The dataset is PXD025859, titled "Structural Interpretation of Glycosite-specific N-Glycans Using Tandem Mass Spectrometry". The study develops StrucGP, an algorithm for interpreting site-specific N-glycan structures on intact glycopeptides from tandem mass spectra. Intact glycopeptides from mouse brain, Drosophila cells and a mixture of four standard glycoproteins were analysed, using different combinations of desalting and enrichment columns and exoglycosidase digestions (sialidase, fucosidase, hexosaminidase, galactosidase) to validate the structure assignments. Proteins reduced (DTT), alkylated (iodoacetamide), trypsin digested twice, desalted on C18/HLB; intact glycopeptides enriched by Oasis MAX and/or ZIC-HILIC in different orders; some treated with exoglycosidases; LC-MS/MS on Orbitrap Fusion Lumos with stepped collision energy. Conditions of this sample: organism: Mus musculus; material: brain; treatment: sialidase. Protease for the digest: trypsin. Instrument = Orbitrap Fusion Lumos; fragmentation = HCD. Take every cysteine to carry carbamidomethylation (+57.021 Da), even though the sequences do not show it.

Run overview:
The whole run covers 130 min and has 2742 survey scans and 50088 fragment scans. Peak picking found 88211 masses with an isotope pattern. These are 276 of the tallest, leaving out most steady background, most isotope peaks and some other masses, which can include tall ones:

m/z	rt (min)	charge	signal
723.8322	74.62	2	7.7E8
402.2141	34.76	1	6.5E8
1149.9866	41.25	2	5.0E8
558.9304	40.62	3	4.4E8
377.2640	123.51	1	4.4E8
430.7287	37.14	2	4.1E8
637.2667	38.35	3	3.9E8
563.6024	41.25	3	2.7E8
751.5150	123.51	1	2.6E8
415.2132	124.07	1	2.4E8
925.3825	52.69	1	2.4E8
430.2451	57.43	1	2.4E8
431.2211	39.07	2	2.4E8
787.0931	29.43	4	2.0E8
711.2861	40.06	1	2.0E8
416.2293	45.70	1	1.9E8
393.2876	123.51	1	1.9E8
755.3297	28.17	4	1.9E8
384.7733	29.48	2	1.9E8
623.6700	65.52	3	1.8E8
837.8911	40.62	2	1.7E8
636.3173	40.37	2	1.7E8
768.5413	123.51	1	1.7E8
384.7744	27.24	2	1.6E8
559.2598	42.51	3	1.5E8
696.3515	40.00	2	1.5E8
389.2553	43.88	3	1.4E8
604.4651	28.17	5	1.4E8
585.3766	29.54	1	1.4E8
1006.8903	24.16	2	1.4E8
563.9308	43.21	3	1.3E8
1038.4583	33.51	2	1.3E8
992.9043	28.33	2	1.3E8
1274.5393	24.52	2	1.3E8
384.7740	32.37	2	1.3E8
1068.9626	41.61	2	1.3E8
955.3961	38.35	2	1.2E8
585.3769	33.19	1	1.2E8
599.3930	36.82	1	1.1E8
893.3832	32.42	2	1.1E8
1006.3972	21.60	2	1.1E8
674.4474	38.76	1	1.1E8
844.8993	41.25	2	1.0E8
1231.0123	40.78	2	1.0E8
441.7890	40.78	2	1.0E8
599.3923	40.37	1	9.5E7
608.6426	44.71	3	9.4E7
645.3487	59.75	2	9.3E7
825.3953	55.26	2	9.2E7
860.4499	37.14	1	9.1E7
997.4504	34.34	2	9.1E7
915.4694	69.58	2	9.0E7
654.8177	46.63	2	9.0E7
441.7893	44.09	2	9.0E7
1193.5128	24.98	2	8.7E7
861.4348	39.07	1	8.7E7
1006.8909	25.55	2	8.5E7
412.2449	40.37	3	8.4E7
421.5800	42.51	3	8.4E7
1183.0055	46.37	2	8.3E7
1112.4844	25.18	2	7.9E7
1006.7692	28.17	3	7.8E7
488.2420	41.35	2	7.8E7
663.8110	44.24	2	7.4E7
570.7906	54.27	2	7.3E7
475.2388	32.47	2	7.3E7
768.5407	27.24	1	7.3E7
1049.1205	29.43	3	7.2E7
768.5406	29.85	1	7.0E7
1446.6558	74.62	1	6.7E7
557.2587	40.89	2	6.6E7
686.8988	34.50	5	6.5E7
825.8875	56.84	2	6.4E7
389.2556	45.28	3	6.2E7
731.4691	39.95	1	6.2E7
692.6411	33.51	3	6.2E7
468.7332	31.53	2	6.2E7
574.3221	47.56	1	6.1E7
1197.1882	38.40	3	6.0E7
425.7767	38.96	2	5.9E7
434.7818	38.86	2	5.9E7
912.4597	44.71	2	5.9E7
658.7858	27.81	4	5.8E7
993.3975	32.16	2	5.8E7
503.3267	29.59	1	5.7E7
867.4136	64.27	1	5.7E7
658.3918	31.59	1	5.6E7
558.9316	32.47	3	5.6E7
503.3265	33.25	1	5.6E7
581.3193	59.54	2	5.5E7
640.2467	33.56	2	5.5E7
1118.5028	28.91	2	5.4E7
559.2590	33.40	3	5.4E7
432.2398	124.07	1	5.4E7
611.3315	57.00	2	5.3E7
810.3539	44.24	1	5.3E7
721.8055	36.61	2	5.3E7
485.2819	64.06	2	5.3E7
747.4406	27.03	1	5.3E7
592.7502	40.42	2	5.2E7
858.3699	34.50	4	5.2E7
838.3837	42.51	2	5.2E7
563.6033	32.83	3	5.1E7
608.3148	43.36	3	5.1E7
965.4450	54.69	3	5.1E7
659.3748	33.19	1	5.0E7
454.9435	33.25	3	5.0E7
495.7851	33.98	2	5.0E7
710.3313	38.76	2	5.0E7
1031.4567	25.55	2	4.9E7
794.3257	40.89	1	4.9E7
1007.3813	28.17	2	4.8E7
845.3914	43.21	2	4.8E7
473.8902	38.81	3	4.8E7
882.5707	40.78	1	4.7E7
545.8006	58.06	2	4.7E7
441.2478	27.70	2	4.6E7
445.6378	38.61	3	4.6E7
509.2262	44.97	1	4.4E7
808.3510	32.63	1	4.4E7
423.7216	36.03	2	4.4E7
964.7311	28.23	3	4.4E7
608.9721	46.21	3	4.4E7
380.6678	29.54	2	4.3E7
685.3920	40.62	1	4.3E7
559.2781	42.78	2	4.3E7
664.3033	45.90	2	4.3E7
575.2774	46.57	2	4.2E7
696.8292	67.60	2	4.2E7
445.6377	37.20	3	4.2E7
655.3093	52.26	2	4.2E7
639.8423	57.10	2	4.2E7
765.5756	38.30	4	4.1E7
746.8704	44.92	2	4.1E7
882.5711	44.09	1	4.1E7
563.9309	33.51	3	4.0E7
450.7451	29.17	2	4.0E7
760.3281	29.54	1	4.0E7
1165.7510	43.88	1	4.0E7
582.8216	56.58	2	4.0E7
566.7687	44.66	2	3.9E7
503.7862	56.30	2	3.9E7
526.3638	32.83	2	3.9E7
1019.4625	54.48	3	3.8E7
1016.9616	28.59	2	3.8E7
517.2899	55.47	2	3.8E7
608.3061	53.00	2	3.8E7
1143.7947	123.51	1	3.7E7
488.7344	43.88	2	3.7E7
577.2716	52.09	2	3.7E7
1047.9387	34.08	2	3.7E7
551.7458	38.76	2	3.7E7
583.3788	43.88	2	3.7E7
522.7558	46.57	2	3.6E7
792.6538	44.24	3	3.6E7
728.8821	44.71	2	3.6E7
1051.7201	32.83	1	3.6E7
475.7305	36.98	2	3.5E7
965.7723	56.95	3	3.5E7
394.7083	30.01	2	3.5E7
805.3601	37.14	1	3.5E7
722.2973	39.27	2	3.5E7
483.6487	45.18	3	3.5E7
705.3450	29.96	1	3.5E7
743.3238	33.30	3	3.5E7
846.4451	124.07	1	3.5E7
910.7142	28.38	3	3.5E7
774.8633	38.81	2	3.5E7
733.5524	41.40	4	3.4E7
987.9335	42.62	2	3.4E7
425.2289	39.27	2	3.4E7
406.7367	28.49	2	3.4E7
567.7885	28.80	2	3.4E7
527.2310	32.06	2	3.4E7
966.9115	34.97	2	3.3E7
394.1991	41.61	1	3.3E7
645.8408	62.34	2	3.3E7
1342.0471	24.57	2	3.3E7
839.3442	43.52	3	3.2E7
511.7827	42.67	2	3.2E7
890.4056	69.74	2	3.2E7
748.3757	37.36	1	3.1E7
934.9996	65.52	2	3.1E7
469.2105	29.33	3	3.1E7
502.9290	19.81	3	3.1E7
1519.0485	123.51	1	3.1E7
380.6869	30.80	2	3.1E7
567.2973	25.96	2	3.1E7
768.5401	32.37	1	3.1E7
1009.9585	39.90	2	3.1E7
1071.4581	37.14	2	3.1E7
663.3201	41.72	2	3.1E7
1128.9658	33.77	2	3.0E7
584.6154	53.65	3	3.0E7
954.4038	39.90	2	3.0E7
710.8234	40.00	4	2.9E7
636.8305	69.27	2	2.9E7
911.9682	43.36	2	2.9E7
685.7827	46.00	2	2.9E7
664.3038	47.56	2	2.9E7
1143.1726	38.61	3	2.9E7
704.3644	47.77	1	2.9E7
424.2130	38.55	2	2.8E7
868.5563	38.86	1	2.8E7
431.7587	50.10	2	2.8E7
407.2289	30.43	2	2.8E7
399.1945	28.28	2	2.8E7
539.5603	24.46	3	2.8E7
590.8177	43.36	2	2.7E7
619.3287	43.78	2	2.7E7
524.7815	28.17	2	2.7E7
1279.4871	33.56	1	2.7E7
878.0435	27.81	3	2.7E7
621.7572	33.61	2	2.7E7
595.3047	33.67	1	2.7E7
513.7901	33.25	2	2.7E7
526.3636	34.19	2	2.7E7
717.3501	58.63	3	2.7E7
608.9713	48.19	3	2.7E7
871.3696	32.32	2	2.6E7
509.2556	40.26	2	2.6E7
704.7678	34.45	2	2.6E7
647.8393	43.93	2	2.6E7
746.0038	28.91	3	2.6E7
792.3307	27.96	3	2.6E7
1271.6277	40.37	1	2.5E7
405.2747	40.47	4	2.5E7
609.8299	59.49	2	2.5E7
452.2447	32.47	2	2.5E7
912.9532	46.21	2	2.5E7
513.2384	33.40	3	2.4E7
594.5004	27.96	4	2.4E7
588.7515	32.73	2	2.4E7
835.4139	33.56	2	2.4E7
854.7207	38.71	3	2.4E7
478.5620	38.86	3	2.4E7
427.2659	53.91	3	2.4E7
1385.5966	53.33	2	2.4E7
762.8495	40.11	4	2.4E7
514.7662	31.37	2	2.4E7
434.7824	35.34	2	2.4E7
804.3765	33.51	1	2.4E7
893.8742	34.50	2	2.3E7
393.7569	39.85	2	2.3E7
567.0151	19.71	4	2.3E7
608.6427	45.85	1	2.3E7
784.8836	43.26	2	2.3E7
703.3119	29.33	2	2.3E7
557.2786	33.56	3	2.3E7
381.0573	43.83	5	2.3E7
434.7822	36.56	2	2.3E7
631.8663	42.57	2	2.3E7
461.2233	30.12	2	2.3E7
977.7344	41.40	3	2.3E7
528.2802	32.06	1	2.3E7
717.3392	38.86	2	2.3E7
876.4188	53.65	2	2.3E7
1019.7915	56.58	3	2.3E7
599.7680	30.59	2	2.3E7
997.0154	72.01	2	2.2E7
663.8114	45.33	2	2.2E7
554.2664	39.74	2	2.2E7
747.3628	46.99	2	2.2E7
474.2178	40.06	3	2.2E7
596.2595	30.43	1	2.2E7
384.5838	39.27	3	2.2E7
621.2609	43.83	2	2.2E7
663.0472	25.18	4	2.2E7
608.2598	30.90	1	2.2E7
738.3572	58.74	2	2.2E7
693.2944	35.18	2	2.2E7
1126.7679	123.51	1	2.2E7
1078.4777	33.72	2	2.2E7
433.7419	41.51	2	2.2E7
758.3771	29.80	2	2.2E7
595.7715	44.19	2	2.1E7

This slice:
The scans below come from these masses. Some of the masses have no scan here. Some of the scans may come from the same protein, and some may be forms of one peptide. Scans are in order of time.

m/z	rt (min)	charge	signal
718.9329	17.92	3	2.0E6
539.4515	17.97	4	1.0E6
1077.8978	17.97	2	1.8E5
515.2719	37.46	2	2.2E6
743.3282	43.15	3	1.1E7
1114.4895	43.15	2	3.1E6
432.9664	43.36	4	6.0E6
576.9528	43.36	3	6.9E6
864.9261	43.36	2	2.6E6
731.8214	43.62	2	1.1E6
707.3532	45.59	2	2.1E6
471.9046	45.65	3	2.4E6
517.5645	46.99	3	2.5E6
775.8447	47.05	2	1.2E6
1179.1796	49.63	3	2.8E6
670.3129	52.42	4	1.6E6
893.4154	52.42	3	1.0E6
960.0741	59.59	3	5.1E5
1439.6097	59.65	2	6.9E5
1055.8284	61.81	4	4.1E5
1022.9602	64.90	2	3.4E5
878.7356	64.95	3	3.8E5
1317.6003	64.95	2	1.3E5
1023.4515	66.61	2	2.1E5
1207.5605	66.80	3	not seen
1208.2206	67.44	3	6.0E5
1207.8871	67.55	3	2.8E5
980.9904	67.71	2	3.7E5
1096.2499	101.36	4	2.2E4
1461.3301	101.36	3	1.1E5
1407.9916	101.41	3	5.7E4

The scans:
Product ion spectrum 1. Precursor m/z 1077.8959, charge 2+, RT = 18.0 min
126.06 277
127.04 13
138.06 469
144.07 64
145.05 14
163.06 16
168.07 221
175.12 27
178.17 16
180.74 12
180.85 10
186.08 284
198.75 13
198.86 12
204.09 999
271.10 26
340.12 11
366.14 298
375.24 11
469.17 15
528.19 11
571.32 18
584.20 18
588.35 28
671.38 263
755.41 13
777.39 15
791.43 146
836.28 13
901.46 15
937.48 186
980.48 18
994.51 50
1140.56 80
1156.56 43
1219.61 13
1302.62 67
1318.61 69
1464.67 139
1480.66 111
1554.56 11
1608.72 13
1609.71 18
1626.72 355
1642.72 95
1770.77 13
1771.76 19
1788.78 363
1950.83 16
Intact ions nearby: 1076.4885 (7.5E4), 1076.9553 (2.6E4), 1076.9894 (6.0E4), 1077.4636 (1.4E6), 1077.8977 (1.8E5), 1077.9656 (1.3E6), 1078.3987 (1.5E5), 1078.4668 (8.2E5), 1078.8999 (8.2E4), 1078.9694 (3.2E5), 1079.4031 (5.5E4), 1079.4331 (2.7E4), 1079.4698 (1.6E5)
Fragment ions:
y2+	271.10
b3+	340.12
b4+	469.17
b5+	584.20
b7+	836.28
b14+	1554.56
Top candidate: DSHEDHDTSTENADESNHD
Reliability: 85%
From: Ran-specific GTPase-activating protein (Ranbp1, P34022)

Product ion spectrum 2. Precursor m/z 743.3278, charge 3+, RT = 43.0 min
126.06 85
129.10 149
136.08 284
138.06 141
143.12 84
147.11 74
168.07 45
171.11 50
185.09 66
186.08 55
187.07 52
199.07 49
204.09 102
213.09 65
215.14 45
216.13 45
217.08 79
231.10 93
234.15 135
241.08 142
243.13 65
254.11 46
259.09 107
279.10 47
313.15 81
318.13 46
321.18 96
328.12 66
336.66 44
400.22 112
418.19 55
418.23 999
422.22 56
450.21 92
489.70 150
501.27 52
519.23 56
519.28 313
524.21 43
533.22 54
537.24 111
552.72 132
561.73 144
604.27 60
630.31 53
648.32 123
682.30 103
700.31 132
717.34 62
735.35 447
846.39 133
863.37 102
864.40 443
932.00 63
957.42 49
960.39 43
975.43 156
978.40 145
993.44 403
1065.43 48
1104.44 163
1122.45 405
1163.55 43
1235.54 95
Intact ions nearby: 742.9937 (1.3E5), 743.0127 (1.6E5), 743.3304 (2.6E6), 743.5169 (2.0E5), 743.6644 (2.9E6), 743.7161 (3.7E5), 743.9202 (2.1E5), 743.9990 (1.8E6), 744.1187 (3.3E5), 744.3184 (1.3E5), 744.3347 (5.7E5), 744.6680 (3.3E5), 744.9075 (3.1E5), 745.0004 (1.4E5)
Fragment ions:
y1-H2O+	129.10
Imm-Y	136.08
GL-CO internal	143.12
y1+	147.11
GL internal	171.11
b2+	185.09
ES-H2O internal	199.07
ET-H2O internal	213.09
LE-CO internal	215.14
y2-H2O+	216.13
ES internal	217.08
ET internal	231.10
y2+	234.15
EE-H2O internal	241.08
LE internal	243.13
EE internal	259.09
YD internal	279.10
b3+	313.15
SET internal	318.13
y3+	321.18
y4-H2O+	400.22
y4+	418.23
a4+	422.22
b4+	450.21
b8++	489.70
y5-H2O+	501.27
b5-H2O+	519.23
y5+	519.28
b9-H2O++	524.21
b9++	533.22
b5+	537.24
b10-H2O++	552.72
b10++	561.73
y6-H2O+	630.31
y6+	648.32
b6-H2O+	682.30
b6+	700.31
y7-H2O+	717.34
y7+	735.35
y8-H2O+	846.39
b7+	863.37
y8+	864.40
b8-H2O+	960.39
y9-H2O+	975.43
b8+	978.40
y9+	993.44
b9+	1065.43
b10-H2O+	1104.44
b10+	1122.45
y11+	1163.55
b11+	1235.54
Top candidate: PSQHSYYDSGLEESETPSSK
Reliability: 99%
From: Protocadherin 1 (Pcdh1, F7BJK1)

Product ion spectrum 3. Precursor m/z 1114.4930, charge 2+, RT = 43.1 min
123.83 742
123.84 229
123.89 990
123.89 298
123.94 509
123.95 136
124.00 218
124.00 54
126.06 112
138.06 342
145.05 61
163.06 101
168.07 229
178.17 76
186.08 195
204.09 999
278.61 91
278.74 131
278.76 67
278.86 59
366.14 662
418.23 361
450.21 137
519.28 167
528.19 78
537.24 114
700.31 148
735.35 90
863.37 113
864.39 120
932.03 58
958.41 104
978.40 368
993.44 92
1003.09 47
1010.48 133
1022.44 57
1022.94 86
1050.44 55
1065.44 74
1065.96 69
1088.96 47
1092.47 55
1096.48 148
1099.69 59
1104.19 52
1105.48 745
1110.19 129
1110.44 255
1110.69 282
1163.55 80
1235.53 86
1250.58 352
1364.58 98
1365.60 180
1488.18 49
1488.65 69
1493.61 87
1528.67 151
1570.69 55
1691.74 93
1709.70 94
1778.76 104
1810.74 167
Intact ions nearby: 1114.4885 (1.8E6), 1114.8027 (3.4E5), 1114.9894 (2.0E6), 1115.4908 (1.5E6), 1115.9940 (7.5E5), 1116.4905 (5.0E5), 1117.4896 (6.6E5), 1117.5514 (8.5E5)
The same neutral mass as scan 2, at another charge and at about the same time. Shared peaks include that scan's b9+, b11+, y4+, y5+, y7+, y8+, y9+ and y11+.
Fragment ions:
y4+	418.23
b4+	450.21
y5+	519.28
b5+	537.24
b6+	700.31
y7+	735.35
b7+	863.37
y8+	864.39
y17++	958.41
b8+	978.40
y9+	993.44
y18++	1022.44
y18++ iso1	1022.94
b9+	1065.44
y19++	1065.96
p-H2O++	1105.48
y11+	1163.55
b11+	1235.53
y12+	1250.58
b12+	1364.58
y13+	1365.60
b13+	1493.61
y14+	1528.67
y15+	1691.74
b15+	1709.70
y16+	1778.76
b16+	1810.74
Top candidate: PSQHSYYDSGLEESETPSSK
Reliability: 99%
From: Protocadherin 1 (Pcdh1, F7BJK1)

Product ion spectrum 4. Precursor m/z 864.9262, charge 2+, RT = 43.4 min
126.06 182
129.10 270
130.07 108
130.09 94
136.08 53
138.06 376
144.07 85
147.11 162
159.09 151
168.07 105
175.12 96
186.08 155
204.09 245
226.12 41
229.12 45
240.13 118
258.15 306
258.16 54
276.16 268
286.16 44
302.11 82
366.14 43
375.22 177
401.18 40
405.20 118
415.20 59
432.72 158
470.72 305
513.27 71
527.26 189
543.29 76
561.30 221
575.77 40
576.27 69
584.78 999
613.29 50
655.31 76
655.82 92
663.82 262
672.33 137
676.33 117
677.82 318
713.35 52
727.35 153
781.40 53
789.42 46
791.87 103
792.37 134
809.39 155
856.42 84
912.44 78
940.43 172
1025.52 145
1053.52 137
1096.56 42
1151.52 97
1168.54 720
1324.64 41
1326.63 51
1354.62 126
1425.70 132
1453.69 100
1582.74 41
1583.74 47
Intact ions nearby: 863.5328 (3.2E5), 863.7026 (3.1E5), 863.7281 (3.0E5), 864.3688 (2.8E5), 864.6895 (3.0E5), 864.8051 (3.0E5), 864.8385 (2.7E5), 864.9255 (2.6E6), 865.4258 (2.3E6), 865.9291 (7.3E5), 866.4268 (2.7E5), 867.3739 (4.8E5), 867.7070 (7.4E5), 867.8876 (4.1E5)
Fragment ions:
y1-H2O+	129.10
y1-NH3+	130.09
y1+	147.11
Imm-W	159.09
ID internal	229.12
y2-H2O+	258.15
WV-CO internal	258.16
y2+	276.16
WV internal	286.16
DW internal	302.11
y3+	375.22
DWV internal	401.18
b6++	405.20
IDW internal	415.20
b7++	470.72
b8++	527.26
b4+	543.29
y4+	561.30
b9-H2O++	575.77
b9-NH3++	576.27
b9++	584.78
b5-NH3+	655.31
b5+	672.33
y5+	676.33
b10++	677.82
b11++	727.35
a6+	781.40
y6+	789.42
b12++	791.87
b6-NH3+	792.37
b6+	809.39
p-NH3++	856.42
a7+	912.44
b7+	940.43
a8+	1025.52
b8+	1053.52
b9-NH3+	1151.52
b9+	1168.54
a10+	1326.63
b10+	1354.62
a11+	1425.70
b11+	1453.69
b12+	1582.74
b12+ iso1	1583.74
Top candidate: RKEEEHMIDWVEK
Reliability: 99%
From: ATP synthase peripheral stalk subunit b, mitochondrial (Atp5pb, Q9CQQ7)

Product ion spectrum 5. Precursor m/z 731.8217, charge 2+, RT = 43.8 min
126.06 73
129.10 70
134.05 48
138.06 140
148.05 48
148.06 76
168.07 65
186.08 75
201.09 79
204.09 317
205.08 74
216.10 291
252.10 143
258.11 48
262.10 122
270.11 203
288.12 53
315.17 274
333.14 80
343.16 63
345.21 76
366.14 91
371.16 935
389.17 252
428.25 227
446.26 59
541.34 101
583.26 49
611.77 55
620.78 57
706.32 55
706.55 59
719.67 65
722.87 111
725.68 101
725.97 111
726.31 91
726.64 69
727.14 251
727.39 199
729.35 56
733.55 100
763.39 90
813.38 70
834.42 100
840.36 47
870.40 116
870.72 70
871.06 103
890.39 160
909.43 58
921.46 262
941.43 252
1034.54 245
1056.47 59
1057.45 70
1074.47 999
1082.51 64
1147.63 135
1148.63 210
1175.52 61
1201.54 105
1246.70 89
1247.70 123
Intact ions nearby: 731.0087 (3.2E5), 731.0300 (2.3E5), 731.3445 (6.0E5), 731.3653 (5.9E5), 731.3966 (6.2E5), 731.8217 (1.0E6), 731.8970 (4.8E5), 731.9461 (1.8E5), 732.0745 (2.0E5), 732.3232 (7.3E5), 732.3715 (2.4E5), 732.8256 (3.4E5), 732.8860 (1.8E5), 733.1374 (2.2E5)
Fragment ions:
y1+	134.05
b2+	201.09
y2+	205.08
y3+	262.10
b3-H2O+	270.11
b3+	288.12
y4+	333.14
b4-H2O+	371.16
b4+	389.17
y10+	890.39
y12-H2O+	1056.47
y12-NH3+	1057.45
y12+	1074.47
y13+	1175.52
b13+	1201.54
Top candidate: (ac)-ASSTPSPATSSNAGAD
Reliability: 99%
From: Glutamate decarboxylase 1 (Gad1, P48318)

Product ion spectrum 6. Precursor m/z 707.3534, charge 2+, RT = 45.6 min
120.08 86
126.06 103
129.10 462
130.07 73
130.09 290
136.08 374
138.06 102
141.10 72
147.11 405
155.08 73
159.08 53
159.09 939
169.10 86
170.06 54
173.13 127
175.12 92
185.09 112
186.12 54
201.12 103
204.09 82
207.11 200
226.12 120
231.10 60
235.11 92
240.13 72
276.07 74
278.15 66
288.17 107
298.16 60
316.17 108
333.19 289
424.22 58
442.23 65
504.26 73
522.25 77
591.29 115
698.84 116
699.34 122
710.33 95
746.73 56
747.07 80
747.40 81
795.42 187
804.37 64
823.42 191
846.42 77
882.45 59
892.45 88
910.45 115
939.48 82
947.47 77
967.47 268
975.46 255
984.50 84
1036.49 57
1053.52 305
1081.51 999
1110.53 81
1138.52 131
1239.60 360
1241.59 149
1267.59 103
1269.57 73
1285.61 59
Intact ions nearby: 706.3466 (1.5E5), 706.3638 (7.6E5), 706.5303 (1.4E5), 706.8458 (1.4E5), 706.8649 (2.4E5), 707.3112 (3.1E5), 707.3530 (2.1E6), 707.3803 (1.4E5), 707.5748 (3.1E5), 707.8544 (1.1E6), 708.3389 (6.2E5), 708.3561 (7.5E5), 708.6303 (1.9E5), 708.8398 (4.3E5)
Fragment ions:
y1-H2O+	129.10
y1-NH3+	130.09
Imm-Y	136.08
y1+	147.11
Imm-W	159.09
SI-CO internal	173.13
SI internal	201.12
a2+	207.11
b2+	235.11
y2-NH3+	316.17
y2+	333.19
y4+	504.26
b4+	522.25
y5+	591.29
p-NH3++	698.84
p-NH3++ iso1	699.34
b6+	710.33
a7+	795.42
b7+	823.42
a8+	882.45
y8+	892.45
b8+	910.45
a9+	939.48
b9+	967.47
a10+	1053.52
b10+	1081.51
a11+	1239.60
b11+	1267.59
Top candidate: AYMRTSISGNWK
Reliability: 99%
From: Synapsin-2 (Syn2, Q64332) (or a close relative)

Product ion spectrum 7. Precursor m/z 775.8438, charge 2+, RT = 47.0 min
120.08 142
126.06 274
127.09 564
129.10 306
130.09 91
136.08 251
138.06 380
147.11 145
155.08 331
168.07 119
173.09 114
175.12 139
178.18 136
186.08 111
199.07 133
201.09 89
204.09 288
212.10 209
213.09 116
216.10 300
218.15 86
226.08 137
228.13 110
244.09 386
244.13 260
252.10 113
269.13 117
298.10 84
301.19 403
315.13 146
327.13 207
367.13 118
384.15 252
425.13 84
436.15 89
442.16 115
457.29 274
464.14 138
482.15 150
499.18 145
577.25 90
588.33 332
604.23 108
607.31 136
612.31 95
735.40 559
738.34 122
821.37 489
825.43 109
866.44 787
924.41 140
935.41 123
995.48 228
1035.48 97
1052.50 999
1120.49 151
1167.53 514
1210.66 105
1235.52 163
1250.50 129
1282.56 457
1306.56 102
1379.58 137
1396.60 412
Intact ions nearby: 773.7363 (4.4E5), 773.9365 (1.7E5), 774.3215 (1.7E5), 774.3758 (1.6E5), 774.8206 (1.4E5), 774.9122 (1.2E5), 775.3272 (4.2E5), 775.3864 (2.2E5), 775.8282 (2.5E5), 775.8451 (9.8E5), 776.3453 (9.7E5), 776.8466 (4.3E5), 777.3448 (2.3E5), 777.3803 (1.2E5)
Fragment ions:
Imm-F	120.08
a2+	127.09
y1-H2O+	129.10
y1-NH3+	130.09
y1+	147.11
b2+	155.08
PN internal	212.10
b3-NH3+	252.10
b3+	269.13
y3+	301.19
PND internal	327.13
b4-NH3+	367.13
b4+	384.15
PNDD internal	442.16
y4+	457.29
b5-NH3+	482.15
b5+	499.18
y5+	588.33
y6+	735.40
y7+	866.44
y8+	995.48
y9-NH3+	1035.48
y9+	1052.50
y10+	1167.53
b11+	1250.50
y11+	1282.56
y12-NH3+	1379.58
y12+	1396.60
Top candidate: GPNDDGEMFMRPGK
Reliability: 99%
From: Cytochrome c1, heme protein, mitochondrial (Cyc1, Q9D0M3)

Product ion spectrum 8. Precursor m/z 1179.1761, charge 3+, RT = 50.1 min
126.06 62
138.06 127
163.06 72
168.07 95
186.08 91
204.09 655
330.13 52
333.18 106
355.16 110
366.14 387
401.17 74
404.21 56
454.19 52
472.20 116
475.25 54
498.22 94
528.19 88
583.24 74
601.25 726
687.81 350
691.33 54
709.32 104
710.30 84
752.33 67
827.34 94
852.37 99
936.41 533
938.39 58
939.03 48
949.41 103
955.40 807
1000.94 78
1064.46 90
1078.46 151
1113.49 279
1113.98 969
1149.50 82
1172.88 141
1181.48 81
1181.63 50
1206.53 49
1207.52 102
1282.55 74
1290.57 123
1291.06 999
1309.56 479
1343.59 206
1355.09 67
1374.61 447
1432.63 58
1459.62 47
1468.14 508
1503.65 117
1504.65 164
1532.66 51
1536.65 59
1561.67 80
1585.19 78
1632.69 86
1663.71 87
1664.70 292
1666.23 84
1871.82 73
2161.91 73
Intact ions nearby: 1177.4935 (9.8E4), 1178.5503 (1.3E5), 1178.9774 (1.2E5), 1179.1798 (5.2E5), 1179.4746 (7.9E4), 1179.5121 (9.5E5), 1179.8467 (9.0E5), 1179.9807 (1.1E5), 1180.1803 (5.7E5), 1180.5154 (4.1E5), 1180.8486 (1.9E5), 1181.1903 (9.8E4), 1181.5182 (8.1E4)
Fragment ions: nothing assigned
Top candidate: no confident match

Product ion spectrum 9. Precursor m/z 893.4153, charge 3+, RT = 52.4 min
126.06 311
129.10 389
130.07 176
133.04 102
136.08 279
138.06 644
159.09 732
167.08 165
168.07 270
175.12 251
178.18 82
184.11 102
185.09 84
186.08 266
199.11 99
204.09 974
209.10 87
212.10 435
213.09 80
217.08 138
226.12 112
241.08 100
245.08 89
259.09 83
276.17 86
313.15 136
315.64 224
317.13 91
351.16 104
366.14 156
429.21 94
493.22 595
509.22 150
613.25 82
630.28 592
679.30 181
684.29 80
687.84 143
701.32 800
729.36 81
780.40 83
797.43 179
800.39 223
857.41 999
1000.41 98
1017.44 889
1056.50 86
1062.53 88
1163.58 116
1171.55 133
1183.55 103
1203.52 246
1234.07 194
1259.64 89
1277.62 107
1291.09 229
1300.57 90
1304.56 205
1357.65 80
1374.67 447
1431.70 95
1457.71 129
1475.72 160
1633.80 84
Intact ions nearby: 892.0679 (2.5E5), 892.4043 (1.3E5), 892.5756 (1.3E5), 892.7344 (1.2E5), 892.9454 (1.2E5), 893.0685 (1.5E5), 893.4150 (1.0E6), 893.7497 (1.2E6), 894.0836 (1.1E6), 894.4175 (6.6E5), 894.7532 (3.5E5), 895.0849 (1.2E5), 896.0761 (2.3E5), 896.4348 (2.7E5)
Fragment ions:
Imm-C(cam)	133.04
Imm-Y	136.08
Imm-W	159.09
y1+	175.12
a2+	184.11
PT internal	199.11
AH internal	209.10
b2+	212.10
DT internal	217.08
y2+	276.17
b3+	313.15
y5++	315.64
CGV internal	317.13
y6++	351.16
y8++	429.21
y4+	493.22
y9++	509.22
y5-NH3+	613.25
y5+	630.28
y6-NH3+	684.29
b12++	687.84
y6+	701.32
b13-H2O++	729.36
b7-NH3+	780.40
b7+	797.43
y7+	800.39
y8+	857.41
y9-NH3+	1000.41
y9+	1017.44
y20++	1183.55
y10+	1203.52
y21++	1234.07
b11+	1259.64
y22++	1291.09
y11+	1304.56
b12-NH3+	1357.65
b12+	1374.67
b13-H2O+	1457.71
b13+	1475.72
Top candidate: PNTTNLRPTTYDTWCGVAHGCTR
Reliability: 99%
From: Glutamate decarboxylase 1 (Gad1, P48318)

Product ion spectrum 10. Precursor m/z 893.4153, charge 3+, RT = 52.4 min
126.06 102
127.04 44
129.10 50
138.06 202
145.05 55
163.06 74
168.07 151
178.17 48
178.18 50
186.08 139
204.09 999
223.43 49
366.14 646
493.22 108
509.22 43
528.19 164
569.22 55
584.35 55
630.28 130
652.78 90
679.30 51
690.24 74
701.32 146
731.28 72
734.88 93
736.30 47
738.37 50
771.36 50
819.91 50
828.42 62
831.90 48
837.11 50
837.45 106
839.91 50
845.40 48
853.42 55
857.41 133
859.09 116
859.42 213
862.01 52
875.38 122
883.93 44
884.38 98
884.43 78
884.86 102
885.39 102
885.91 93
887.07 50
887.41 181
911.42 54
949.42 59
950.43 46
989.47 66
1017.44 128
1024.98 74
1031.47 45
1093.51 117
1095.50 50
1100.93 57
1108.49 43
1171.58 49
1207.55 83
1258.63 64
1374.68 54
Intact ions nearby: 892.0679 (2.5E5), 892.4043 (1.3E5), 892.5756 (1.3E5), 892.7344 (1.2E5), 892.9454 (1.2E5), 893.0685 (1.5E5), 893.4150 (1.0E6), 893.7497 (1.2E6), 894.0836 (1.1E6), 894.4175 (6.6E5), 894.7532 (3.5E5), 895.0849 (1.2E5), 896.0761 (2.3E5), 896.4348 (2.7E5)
Same precursor as scan 9 and at about the same time. The peaks in common include that scan's b12+, y4+, y5+, y6+, y8+, y9+ and y9++.
Fragment ions:
y4+	493.22
y9++	509.22
y5+	630.28
y11++	652.78
y6+	701.32
b13++	738.37
y8+	857.41
p-H2O+++	887.41
b15++	911.42
b17++	989.47
y9+	1017.44
b18++	1024.98
b19++	1093.51
b12+	1374.68
Top candidate: PNTTNLRPTTYDTWCGVAHGCTR
Reliability: 90%
From: Glutamate decarboxylase 1 (Gad1, P48318)

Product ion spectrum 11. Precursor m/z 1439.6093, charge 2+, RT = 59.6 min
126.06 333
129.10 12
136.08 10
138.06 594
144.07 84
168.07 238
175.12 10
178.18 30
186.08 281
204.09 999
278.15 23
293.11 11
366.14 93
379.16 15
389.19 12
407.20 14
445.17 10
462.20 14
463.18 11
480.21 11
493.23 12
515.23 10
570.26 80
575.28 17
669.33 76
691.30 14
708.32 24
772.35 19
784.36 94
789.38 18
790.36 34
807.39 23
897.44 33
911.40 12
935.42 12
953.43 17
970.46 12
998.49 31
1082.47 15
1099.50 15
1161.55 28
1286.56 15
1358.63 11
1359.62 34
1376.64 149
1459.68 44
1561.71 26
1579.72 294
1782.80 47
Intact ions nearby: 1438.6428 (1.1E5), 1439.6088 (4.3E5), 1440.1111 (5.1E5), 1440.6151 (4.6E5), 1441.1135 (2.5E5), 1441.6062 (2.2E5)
Fragment ions:
y1-H2O+	129.10
Imm-Y	136.08
HexNAc fragment	138.06
HexNAc fragment	144.07
HexNAc-2H2O	168.07
HexNAc-H2O	186.08
HexNAc	204.09
y2+	278.15
YE internal	293.11
HexHexNAc	366.14
b3+	379.16
y3-H2O+	389.19
y3+	407.20
b4-H2O+	462.20
b4-NH3+	463.18
b4+	480.21
YTID internal	493.23
y4+	570.26
b5-H2O+	575.28
y5+	669.33
b6-NH3+	691.30
b6+	708.32
y6+	784.36
b7-H2O+	789.38
b7-NH3+	790.36
b7+	807.39
y7+	897.44
b8-NH3+	953.43
b8+	970.46
y8+	998.49
b9-NH3+	1082.47
b9+	1099.50
y9+	1161.55
Y0+	1376.64
Y1+	1579.72
Y2+	1782.80
Top candidate: TN(HexNAc5Hex3)YTIDVYEMK
Reliability: 90%
From: Glutamate receptor 3 (Gria3, Q9Z2W9)

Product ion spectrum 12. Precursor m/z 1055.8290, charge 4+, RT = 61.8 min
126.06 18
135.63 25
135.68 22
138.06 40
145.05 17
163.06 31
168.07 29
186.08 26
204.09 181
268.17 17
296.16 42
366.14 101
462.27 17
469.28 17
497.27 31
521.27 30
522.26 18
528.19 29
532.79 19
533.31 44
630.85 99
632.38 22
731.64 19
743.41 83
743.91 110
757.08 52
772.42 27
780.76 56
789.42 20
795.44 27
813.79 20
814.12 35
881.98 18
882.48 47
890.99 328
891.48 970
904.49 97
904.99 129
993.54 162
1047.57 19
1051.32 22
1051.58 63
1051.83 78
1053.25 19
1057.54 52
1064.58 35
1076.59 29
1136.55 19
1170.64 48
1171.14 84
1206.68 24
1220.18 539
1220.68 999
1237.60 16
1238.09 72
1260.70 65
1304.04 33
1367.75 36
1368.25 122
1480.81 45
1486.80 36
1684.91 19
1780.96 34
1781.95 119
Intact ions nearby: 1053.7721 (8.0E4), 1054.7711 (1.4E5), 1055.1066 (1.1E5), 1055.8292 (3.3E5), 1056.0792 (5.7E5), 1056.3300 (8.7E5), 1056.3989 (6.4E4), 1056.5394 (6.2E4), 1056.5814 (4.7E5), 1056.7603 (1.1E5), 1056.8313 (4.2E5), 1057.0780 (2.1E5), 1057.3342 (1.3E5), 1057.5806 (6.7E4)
Fragment ions: nothing assigned
Top candidate: no reliable match

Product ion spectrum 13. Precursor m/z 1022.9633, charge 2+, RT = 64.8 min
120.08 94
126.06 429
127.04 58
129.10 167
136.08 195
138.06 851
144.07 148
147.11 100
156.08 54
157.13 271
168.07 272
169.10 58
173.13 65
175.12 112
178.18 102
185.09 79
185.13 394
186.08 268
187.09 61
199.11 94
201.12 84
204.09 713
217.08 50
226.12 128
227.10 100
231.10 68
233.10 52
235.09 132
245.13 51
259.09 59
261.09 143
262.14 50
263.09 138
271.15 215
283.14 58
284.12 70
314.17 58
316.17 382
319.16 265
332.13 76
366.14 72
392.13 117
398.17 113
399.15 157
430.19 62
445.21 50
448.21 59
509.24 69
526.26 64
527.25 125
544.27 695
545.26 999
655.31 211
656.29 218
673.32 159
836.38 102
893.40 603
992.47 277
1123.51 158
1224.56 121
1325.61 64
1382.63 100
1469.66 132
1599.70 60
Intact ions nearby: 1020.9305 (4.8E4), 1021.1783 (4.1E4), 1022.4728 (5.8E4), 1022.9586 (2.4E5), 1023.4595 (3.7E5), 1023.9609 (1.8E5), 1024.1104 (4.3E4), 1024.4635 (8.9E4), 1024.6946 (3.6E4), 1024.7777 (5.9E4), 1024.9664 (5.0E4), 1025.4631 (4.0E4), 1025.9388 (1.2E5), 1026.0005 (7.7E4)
Fragment ions:
y1-H2O+	129.10
Imm-Y	136.08
y1+	147.11
a2+	157.13
b2+	185.13
PQ(deam)-CO internal	199.11
ES internal	217.08
QP internal	226.12
PQ(deam) internal	227.10
TM internal	233.10
MM-CO internal	235.09
LM internal	245.13
ME internal	261.09
y2+	262.14
MM internal	263.09
PQ(deam)G internal	284.12
b3+	316.17
y3+	319.16
MME internal	392.13
PQ(deam)GD internal	399.15
y4-H2O+	430.19
y4+	448.21
y5-H2O+	527.25
y5+	545.26
y6-H2O+	655.31
y6-NH3+	656.29
y6+	673.32
y7+	836.38
y8+	893.40
y9+	992.47
y10+	1123.51
y11+	1224.56
y12+	1325.61
y13+	1382.63
y14+	1469.66
Top candidate: ALMMESGTTMVGYQPQ(deam)GDK
Reliability: 80%
Could also be: ALMMESGTTMVGYQ(deam)PQGDK (confidence 15%)
The peaks do not settle the modification site.
From: Glutamate decarboxylase 1 (Gad1, P48318)

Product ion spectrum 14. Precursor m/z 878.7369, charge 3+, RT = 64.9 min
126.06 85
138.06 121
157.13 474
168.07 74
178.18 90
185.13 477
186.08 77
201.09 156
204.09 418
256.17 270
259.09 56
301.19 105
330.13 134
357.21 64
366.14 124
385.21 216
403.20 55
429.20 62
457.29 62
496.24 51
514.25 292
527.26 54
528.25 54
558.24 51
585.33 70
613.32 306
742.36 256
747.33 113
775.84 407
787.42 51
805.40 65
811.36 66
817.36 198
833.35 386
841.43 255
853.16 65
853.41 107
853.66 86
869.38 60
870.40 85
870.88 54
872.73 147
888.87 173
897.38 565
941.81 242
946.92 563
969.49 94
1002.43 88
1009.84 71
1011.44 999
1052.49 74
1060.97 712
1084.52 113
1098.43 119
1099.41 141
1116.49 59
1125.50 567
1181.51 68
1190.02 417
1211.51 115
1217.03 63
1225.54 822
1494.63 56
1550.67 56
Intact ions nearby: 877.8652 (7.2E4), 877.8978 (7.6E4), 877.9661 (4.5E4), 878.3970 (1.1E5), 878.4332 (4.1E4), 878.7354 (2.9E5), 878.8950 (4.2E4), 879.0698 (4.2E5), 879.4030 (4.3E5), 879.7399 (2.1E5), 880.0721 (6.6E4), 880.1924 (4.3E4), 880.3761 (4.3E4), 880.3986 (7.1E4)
Fragment ions:
a2+	157.13
b2+	185.13
AE internal	201.09
b3+	256.17
EE internal	259.09
y3+	301.19
AEE internal	330.13
a4+	357.21
b4+	385.21
AEEV internal	429.20
y4+	457.29
b5-H2O+	496.24
b5+	514.25
a6+	585.33
b6+	613.32
b7+	742.36
y13++	747.33
y14++	775.84
y22+++	817.36
y15++	833.35
b8+	841.43
p-H2O+++	872.73
y16-NH3++	888.87
y16++	897.38
y17++	946.92
b9+	969.49
y18-H2O++	1002.43
y18++	1011.44
y19++	1060.97
b10+	1084.52
y20-H2O++	1116.49
y20++	1125.50
y21-NH3++	1181.51
y21++	1190.02
y22-NH3++	1217.03
y22++	1225.54
y14+	1550.67
Top candidate: ALAEEVEVQDGPNDDGEMFMRPGK
Reliability: 99%
From: Cytochrome c1, heme protein, mitochondrial (Cyc1, Q9D0M3)

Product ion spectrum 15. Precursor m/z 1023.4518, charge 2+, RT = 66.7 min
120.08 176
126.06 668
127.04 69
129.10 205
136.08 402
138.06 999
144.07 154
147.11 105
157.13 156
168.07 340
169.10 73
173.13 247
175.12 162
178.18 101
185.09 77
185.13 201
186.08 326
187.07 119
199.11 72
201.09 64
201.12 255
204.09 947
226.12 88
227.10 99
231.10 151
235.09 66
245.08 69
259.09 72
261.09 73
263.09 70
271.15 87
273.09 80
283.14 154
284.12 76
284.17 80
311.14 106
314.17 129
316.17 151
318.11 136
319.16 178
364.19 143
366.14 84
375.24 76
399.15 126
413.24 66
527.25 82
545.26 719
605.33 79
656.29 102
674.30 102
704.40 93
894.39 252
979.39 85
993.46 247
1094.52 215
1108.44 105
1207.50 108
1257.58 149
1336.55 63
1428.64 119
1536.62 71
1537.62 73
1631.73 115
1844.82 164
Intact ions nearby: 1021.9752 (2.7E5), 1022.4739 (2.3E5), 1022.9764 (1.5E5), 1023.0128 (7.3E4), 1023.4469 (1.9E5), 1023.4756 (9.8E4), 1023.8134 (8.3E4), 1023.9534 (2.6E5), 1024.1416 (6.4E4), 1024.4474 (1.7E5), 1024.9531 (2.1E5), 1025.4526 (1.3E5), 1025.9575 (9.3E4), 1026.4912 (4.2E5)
Fragment ions:
y1-H2O+	129.10
Imm-Y	136.08
y1+	147.11
a2+	157.13
b2+	185.13
PQ(deam)G internal	284.12
b3+	316.17
y3+	319.16
PQ(deam)GD internal	399.15
y5-H2O+	527.25
y5+	545.26
y6-H2O+	656.29
y6+	674.30
y8+	894.39
Top candidate: ALMMESGTTMVGYQ(deam)PQ(deam)GDK
Reliability: 90%
From: Glutamate decarboxylase 1 (Gad1, P48318)

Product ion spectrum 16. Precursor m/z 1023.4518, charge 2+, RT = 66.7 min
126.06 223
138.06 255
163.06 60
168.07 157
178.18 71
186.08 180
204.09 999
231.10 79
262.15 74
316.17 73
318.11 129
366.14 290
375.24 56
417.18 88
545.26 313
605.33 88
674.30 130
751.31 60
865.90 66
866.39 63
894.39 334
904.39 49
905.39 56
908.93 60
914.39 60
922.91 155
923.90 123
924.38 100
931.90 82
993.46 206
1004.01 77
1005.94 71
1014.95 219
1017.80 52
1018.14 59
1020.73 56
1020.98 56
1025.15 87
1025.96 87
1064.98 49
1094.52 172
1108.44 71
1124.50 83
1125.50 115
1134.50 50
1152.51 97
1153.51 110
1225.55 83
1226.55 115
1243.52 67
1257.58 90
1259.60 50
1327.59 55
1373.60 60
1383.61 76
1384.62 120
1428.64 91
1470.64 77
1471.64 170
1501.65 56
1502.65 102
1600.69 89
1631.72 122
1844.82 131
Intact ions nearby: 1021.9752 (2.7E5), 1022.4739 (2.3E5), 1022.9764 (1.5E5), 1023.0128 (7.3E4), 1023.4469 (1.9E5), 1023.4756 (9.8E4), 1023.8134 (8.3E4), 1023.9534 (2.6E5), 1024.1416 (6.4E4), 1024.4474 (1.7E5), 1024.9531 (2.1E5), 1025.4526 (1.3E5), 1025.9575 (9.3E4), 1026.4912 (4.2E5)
Same precursor as scan 15 and at about the same time. The peaks in common include that scan's b3+, y5+, y6+ and y8+.
Fragment ions:
b3+	316.17
y5+	545.26
y6+	674.30
y8+	894.39
b9-H2O+	904.39
b9-H2O+ iso1	905.39
y9+	993.46
y10+	1124.50
y10+ iso1	1125.50
b11-H2O+	1134.50
b11+	1152.51
b11+ iso1	1153.51
y11+	1225.55
y11+ iso1	1226.55
y13+	1383.61
y13+ iso1	1384.62
y14+	1470.64
b14+	1501.65
Top candidate: ALMMESGTTMVGYQ(deam)PQ(deam)GDK
Reliability: 99%
From: Glutamate decarboxylase 1 (Gad1, P48318)

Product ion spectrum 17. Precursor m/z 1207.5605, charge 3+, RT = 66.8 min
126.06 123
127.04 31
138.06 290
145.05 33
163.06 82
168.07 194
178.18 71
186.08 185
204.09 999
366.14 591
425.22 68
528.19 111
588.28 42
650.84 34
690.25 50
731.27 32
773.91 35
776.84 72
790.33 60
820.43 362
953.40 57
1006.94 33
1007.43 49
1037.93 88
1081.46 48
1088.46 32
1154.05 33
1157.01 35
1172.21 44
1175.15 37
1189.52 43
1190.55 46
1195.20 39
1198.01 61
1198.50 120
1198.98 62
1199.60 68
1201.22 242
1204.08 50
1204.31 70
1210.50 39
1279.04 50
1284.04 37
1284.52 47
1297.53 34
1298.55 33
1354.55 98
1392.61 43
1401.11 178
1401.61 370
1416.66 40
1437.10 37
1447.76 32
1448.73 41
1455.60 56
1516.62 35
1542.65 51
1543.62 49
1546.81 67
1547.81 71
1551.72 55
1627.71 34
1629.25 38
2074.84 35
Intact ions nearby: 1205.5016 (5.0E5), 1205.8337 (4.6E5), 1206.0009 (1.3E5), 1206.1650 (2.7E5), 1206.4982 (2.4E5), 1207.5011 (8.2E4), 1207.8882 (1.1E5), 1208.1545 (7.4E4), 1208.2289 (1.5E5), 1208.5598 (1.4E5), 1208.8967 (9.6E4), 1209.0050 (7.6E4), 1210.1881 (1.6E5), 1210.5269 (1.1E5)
Fragment ions:
y3+	425.22
y4+	588.28
b12++	650.84
b14++	773.91
y6+	790.33
b7+	820.43
y7+	953.40
y19++	1037.93
y8+	1081.46
b23-NH3++	1154.05
y9+	1210.50
y10+	1297.53
y11+	1354.55
y26-NH3++	1392.61
y26++	1401.11
y26++ iso1	1401.61
y12+	1455.60
y13+	1542.65
b14+	1546.81
b14+ iso1	1547.81
y19+	2074.84
Top candidate: HQVVQDLPPANTFVGTGDTTSTGSEQYSDYSYR
Reliability: 90%
From: Protocadherin 1 (Pcdh1, F7BJK1)

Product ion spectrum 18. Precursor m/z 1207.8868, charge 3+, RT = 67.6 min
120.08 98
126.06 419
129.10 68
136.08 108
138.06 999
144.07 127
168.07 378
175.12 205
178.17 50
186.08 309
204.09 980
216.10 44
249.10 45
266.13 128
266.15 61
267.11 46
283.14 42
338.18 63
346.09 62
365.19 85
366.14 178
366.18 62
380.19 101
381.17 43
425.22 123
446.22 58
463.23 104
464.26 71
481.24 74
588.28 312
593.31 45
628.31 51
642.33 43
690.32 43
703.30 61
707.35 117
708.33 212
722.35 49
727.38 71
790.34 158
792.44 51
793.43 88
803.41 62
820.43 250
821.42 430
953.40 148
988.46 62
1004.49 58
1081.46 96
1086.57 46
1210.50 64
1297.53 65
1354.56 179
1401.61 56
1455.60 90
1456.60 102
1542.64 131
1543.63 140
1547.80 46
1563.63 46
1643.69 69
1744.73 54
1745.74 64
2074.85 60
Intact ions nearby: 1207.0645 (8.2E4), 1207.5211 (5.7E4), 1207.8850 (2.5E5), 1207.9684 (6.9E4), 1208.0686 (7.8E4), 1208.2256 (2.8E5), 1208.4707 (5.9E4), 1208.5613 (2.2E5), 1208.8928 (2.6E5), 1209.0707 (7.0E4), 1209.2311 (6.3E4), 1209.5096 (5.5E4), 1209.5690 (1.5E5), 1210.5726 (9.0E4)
Relative to scan 17, this peptide measures about 0.98 Da heavier. Shared peaks include that scan's y7+, y8+, y9+, y10+, y11+, y12+, y13+ and y19+. Moved by the same mass: scan 17's b7+ to 821.42, b14+ to 1547.80.
Fragment ions:
Imm-F	120.08
Imm-Y	136.08
y1+	175.12
GTG internal	216.10
b2-NH3+	249.10
b2+	266.13
PPA internal	266.15
PAN internal	283.14
y2+	338.18
b3+	365.19
PPAN internal	380.19
y3+	425.22
b4+	464.26
PPANT internal	481.24
y4+	588.28
b5+	593.31
PPANTF internal	628.31
b12-H2O++	642.33
b6-H2O+	690.32
y5+	703.30
b6+	708.33
y6+	790.34
a7+	793.43
b7-H2O+	803.41
b7+	821.42
y7+	953.40
y8+	1081.46
b10+	1086.57
y9+	1210.50
y10+	1297.53
y11+	1354.56
y12+	1455.60
y12+ iso1	1456.60
y13+	1542.64
y13+ iso1	1543.63
b14+	1547.80
y14+	1643.69
y15+	1744.73
y15+ iso1	1745.74
y19+	2074.85
Top candidate: HQVVQ(deam)DLPPANTFVGTGDTTSTGSEQYSDYSYR
Reliability: 98%
From: Protocadherin 1 (Pcdh1, F7BJK1)

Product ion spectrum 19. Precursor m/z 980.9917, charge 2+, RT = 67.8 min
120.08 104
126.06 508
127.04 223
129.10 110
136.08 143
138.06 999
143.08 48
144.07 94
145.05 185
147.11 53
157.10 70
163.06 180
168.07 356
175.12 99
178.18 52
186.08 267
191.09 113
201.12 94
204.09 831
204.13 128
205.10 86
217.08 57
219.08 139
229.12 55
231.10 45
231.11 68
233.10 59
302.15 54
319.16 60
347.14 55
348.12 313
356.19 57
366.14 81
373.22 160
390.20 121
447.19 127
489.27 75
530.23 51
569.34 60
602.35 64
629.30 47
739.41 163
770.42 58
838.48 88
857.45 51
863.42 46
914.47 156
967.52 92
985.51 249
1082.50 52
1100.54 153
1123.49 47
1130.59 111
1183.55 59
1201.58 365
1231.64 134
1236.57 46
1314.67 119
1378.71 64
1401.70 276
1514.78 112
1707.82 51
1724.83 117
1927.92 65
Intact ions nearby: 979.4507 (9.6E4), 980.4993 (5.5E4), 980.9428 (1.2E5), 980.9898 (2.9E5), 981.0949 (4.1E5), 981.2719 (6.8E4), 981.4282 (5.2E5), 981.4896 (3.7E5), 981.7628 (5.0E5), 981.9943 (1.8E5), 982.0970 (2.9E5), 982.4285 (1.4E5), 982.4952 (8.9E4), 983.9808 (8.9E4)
Fragment ions:
y1+	175.12
a2+	191.09
b2+	219.08
b3+	348.12
y3-NH3+	356.19
y3+	373.22
b4+	447.19
y5+	569.34
b6-H2O+	629.30
y8+	770.42
y9+	857.45
y10+	914.47
y11+	985.51
y12+	1100.54
y13+	1201.58
y14+	1314.67
y15+	1401.70
y16+	1514.78
Top candidate: SMEVLSITDAGSGGSPVPTR
Reliability: 99%
From: Serine/threonine-protein kinase BRSK1 (Brsk1, Q5RJI5)

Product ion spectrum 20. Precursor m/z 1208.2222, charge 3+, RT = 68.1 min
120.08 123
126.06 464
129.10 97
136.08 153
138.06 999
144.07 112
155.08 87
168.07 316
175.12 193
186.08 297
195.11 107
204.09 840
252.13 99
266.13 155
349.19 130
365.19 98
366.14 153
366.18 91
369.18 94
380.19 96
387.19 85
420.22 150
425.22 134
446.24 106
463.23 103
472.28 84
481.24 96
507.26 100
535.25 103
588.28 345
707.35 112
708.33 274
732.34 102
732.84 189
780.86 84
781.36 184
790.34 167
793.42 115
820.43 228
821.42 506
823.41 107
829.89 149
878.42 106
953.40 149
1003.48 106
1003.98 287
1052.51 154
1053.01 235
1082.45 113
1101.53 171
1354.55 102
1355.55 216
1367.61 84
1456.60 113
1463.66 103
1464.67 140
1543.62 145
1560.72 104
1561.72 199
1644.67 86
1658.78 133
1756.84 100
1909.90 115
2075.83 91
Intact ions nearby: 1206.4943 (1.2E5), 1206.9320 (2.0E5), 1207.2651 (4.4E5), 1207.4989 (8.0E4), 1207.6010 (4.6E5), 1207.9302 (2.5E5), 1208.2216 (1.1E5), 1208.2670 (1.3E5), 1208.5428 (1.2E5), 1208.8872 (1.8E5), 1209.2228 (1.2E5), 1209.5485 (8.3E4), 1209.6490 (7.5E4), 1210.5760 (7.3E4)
Fragment ions:
Imm-F	120.08
Imm-Y	136.08
y1+	175.12
b2+	266.13
b3+	365.19
PPAN internal	380.19
y3+	425.22
PPANT internal	481.24
y4+	588.28
b6+	707.35
y6+	790.34
b7+	820.43
y7+	953.40
y8+	1082.45
y11+	1355.55
y12+	1456.60
y13+	1543.62
y14+	1644.67
y19+	2075.83
Top candidate: HQVVQDLPPANTFVGTGDTTSTGSEQ(deam)YSDYSYR at M+1
Reliability: 85%
From: Protocadherin 1 (Pcdh1, F7BJK1)

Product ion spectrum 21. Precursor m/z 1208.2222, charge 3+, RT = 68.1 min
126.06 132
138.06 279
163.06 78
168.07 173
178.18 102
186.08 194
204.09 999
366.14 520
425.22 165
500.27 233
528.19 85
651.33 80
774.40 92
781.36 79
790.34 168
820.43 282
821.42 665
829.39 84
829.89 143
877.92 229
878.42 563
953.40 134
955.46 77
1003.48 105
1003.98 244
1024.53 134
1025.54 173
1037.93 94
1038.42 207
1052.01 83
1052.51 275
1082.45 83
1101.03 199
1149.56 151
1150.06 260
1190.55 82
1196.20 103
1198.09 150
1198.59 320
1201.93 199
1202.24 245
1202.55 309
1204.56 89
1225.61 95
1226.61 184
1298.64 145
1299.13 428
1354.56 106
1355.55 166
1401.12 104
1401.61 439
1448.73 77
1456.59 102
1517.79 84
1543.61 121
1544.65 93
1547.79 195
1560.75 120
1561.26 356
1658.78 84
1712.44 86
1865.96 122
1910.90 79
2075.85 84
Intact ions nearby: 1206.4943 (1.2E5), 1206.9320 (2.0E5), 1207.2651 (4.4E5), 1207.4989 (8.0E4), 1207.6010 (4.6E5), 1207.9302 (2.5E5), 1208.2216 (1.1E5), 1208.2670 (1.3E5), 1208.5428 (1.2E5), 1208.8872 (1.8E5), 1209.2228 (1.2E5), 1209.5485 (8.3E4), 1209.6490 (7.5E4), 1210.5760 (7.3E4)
Fragment ions:
y3+	425.22
b12++	651.33
b14++	774.40
y6+	790.34
b7+	821.42
y7+	953.40
y19++	1038.42
y8+	1082.45
p-NH3+++	1202.55
y11+	1355.55
y26++	1401.61
b13+	1448.73
y12+	1456.59
y13+	1543.61
b14+	1547.79
y19+	2075.85
Top candidate: HQ(deam)VVQDLPPANTFVGTGDTTSTGSEQ(deam)YSDYSYR
Reliability: 45%
Could also be: HQVVQ(deam)DLPPANTFVGTGDTTSTGSEQ(deam)YSDYSYR (confidence 40%)
The peaks do not settle the modification site.
From: Protocadherin 1 (Pcdh1, F7BJK1)

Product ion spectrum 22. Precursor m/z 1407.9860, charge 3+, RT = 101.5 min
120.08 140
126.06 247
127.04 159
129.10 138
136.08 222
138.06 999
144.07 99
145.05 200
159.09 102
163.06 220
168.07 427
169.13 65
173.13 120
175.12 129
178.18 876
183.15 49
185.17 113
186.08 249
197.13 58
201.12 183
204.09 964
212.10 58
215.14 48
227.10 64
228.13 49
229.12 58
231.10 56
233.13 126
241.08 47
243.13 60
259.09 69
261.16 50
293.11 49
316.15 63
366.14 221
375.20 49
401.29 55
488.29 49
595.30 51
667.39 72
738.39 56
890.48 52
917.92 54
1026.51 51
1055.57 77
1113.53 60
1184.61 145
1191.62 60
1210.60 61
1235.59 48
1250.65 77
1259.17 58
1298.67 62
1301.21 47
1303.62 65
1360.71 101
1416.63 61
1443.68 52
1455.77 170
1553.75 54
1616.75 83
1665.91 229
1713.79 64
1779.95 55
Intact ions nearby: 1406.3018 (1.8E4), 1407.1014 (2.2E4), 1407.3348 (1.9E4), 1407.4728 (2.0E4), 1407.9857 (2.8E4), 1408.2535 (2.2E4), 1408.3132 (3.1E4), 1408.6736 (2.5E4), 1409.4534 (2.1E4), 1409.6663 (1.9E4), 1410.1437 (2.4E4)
Fragment ions:
Imm-F	120.08
Imm-Y	136.08
HexNAc fragment	138.06
HexNAc fragment	144.07
HexNAc-2H2O	168.07
LS-CO internal	173.13
y1+	175.12
HexNAc-H2O	186.08
TI-H2O internal	197.13
LS internal	201.12
HexNAc	204.09
NP internal	212.10
TI internal	215.14
LN internal	228.13
IE internal	243.13
b2+	261.16
HexHexNAc	366.14
b3+	375.20
y3+	401.29
b4+	488.29
y5+	667.39
b6+	738.39
y16++	890.48
y9+	1055.57
y10+	1184.61
Y0++	1259.17
Y1++	1360.71
y13+	1455.77
y15+	1665.91
y16+	1779.95
Top candidate: FLN(HexNAc6Hex3)LSYNPIGTIEGSMLHELLR
Reliability: 90%
From: Leucine-rich repeat and immunoglobulin-like domain-containing nogo receptor-interacting protein 1 (Lingo1, Q9D1T0)

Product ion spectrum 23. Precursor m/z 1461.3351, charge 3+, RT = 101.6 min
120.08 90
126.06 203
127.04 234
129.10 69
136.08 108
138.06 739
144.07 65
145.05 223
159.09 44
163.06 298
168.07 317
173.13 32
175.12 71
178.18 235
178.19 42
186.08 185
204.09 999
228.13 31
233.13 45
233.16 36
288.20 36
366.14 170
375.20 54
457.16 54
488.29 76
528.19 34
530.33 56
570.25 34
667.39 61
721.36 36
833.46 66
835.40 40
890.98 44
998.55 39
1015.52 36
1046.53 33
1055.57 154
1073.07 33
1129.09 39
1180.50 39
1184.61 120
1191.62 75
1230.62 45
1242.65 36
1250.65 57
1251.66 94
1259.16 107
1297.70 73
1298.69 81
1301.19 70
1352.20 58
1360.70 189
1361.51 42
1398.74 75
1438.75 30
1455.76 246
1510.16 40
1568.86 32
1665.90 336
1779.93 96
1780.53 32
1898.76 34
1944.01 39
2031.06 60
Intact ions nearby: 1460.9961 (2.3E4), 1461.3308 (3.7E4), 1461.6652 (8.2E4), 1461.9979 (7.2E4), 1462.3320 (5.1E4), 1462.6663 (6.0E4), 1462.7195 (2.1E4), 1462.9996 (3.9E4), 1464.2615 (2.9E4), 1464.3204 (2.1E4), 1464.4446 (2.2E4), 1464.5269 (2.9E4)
Fragment ions:
Imm-F	120.08
Imm-Y	136.08
HexNAc fragment	138.06
HexNAc fragment	144.07
HexNAc-2H2O	168.07
y1+	175.12
HexNAc-H2O	186.08
HexNAc	204.09
LN internal	228.13
a2+	233.16
y2+	288.20
HexHexNAc	366.14
b3+	375.20
b4+	488.29
Hex2HexNAc	528.19
y4+	530.33
y5+	667.39
b6-NH3+	721.36
y15++	833.46
b7-NH3+	835.40
y8+	998.55
y18++	1015.52
y9+	1055.57
y20++	1129.09
y10+	1184.61
Y0++	1259.16
y11+	1297.70
Y1++	1360.70
y12+	1398.74
y13-NH3+	1438.75
y13+	1455.76
y14+	1568.86
y15+	1665.90
y16+	1779.93
Top candidate: FLNLSYNPIGTIEGSMLHELLR carrying about 1865 Da of N-glycan of unsettled composition
Reliability: 90%
From: Leucine-rich repeat and immunoglobulin-like domain-containing nogo receptor-interacting protein 1 (Lingo1, Q9D1T0)

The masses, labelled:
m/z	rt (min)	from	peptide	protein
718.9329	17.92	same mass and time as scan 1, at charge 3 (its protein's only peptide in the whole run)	DSHEDHDTSTENADESNHD	Ranbp1 (rests on one peptide)
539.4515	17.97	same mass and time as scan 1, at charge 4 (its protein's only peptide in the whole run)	DSHEDHDTSTENADESNHD	Ranbp1 (rests on one peptide)
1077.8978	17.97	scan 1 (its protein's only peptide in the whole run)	DSHEDHDTSTENADESNHD	Ranbp1 (rests on one peptide)
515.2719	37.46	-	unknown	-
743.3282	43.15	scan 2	PSQHSYYDSGLEESETPSSK	Pcdh1
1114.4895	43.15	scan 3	PSQHSYYDSGLEESETPSSK	Pcdh1
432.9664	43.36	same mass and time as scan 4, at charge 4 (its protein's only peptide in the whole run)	RKEEEHMIDWVEK	Atp5pb (rests on one peptide)
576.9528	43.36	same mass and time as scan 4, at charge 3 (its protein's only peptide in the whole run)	RKEEEHMIDWVEK	Atp5pb (rests on one peptide)
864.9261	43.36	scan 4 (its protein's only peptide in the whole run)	RKEEEHMIDWVEK	Atp5pb (rests on one peptide)
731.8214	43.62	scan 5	(ac)-ASSTPSPATSSNAGAD	Gad1
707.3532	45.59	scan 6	AYMRTSISGNWK	Syn2 (or a close relative)
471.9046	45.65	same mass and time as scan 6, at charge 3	AYMRTSISGNWK	Syn2 (or a close relative)
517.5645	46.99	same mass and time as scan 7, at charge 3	GPNDDGEMFMRPGK	Cyc1
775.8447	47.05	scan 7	GPNDDGEMFMRPGK	Cyc1
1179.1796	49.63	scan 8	unknown	-
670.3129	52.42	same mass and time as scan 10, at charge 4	PNTTNLRPTTYDTWCGVAHGCTR	Gad1
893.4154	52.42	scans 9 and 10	PNTTNLRPTTYDTWCGVAHGCTR	Gad1
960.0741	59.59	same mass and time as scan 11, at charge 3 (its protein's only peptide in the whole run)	TN(HexNAc5Hex3)YTIDVYEMK	Gria3 (rests on one peptide)
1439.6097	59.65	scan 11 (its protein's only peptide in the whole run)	TN(HexNAc5Hex3)YTIDVYEMK	Gria3 (rests on one peptide)
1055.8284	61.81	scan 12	unknown	-
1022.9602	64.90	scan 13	ALMMESGTTMVGYQPQ(deam)GDK (site uncertain)	Gad1
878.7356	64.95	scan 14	ALAEEVEVQDGPNDDGEMFMRPGK	Cyc1
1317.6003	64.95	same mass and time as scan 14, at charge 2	ALAEEVEVQDGPNDDGEMFMRPGK	Cyc1
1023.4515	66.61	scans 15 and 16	ALMMESGTTMVGYQ(deam)PQ(deam)GDK	Gad1
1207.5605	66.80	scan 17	HQVVQDLPPANTFVGTGDTTSTGSEQYSDYSYR	Pcdh1
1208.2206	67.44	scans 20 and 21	HQVVQDLPPANTFVGTGDTTSTGSEQ(deam)YSDYSYR at M+1	Pcdh1
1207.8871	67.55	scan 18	HQVVQ(deam)DLPPANTFVGTGDTTSTGSEQYSDYSYR	Pcdh1
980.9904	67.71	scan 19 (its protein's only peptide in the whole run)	SMEVLSITDAGSGGSPVPTR	Brsk1 (rests on one peptide)
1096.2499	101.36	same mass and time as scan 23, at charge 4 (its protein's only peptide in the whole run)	FLNLSYNPIGTIEGSMLHELLR plus an N-glycan near 1865 Da; its composition is open	Lingo1 (rests on one peptide)
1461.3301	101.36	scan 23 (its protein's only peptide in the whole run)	FLNLSYNPIGTIEGSMLHELLR plus an N-glycan near 1865 Da; its composition is open	Lingo1 (rests on one peptide)
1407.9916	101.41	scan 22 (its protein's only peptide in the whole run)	FLN(HexNAc6Hex3)LSYNPIGTIEGSMLHELLR	Lingo1 (rests on one peptide)

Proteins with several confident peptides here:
- Scans 2, 3, 17, 18, 20 and 21: 2 peptides of Protocadherin 1 (Pcdh1, F7BJK1). These scans cover residues 830-862 and 892-911 of its 1077 residues.
- Scans 5, 9, 10, 13, 15 and 16: 3 peptides of Glutamate decarboxylase 1 (Gad1, P48318). These scans cover residues 2-40 and 543-561 of its 593 residues.
- Scans 7 and 14: 2 peptides of Cytochrome c1, heme protein, mitochondrial (Cyc1, Q9D0M3). These scans cover residues 147-170 of its 325 residues.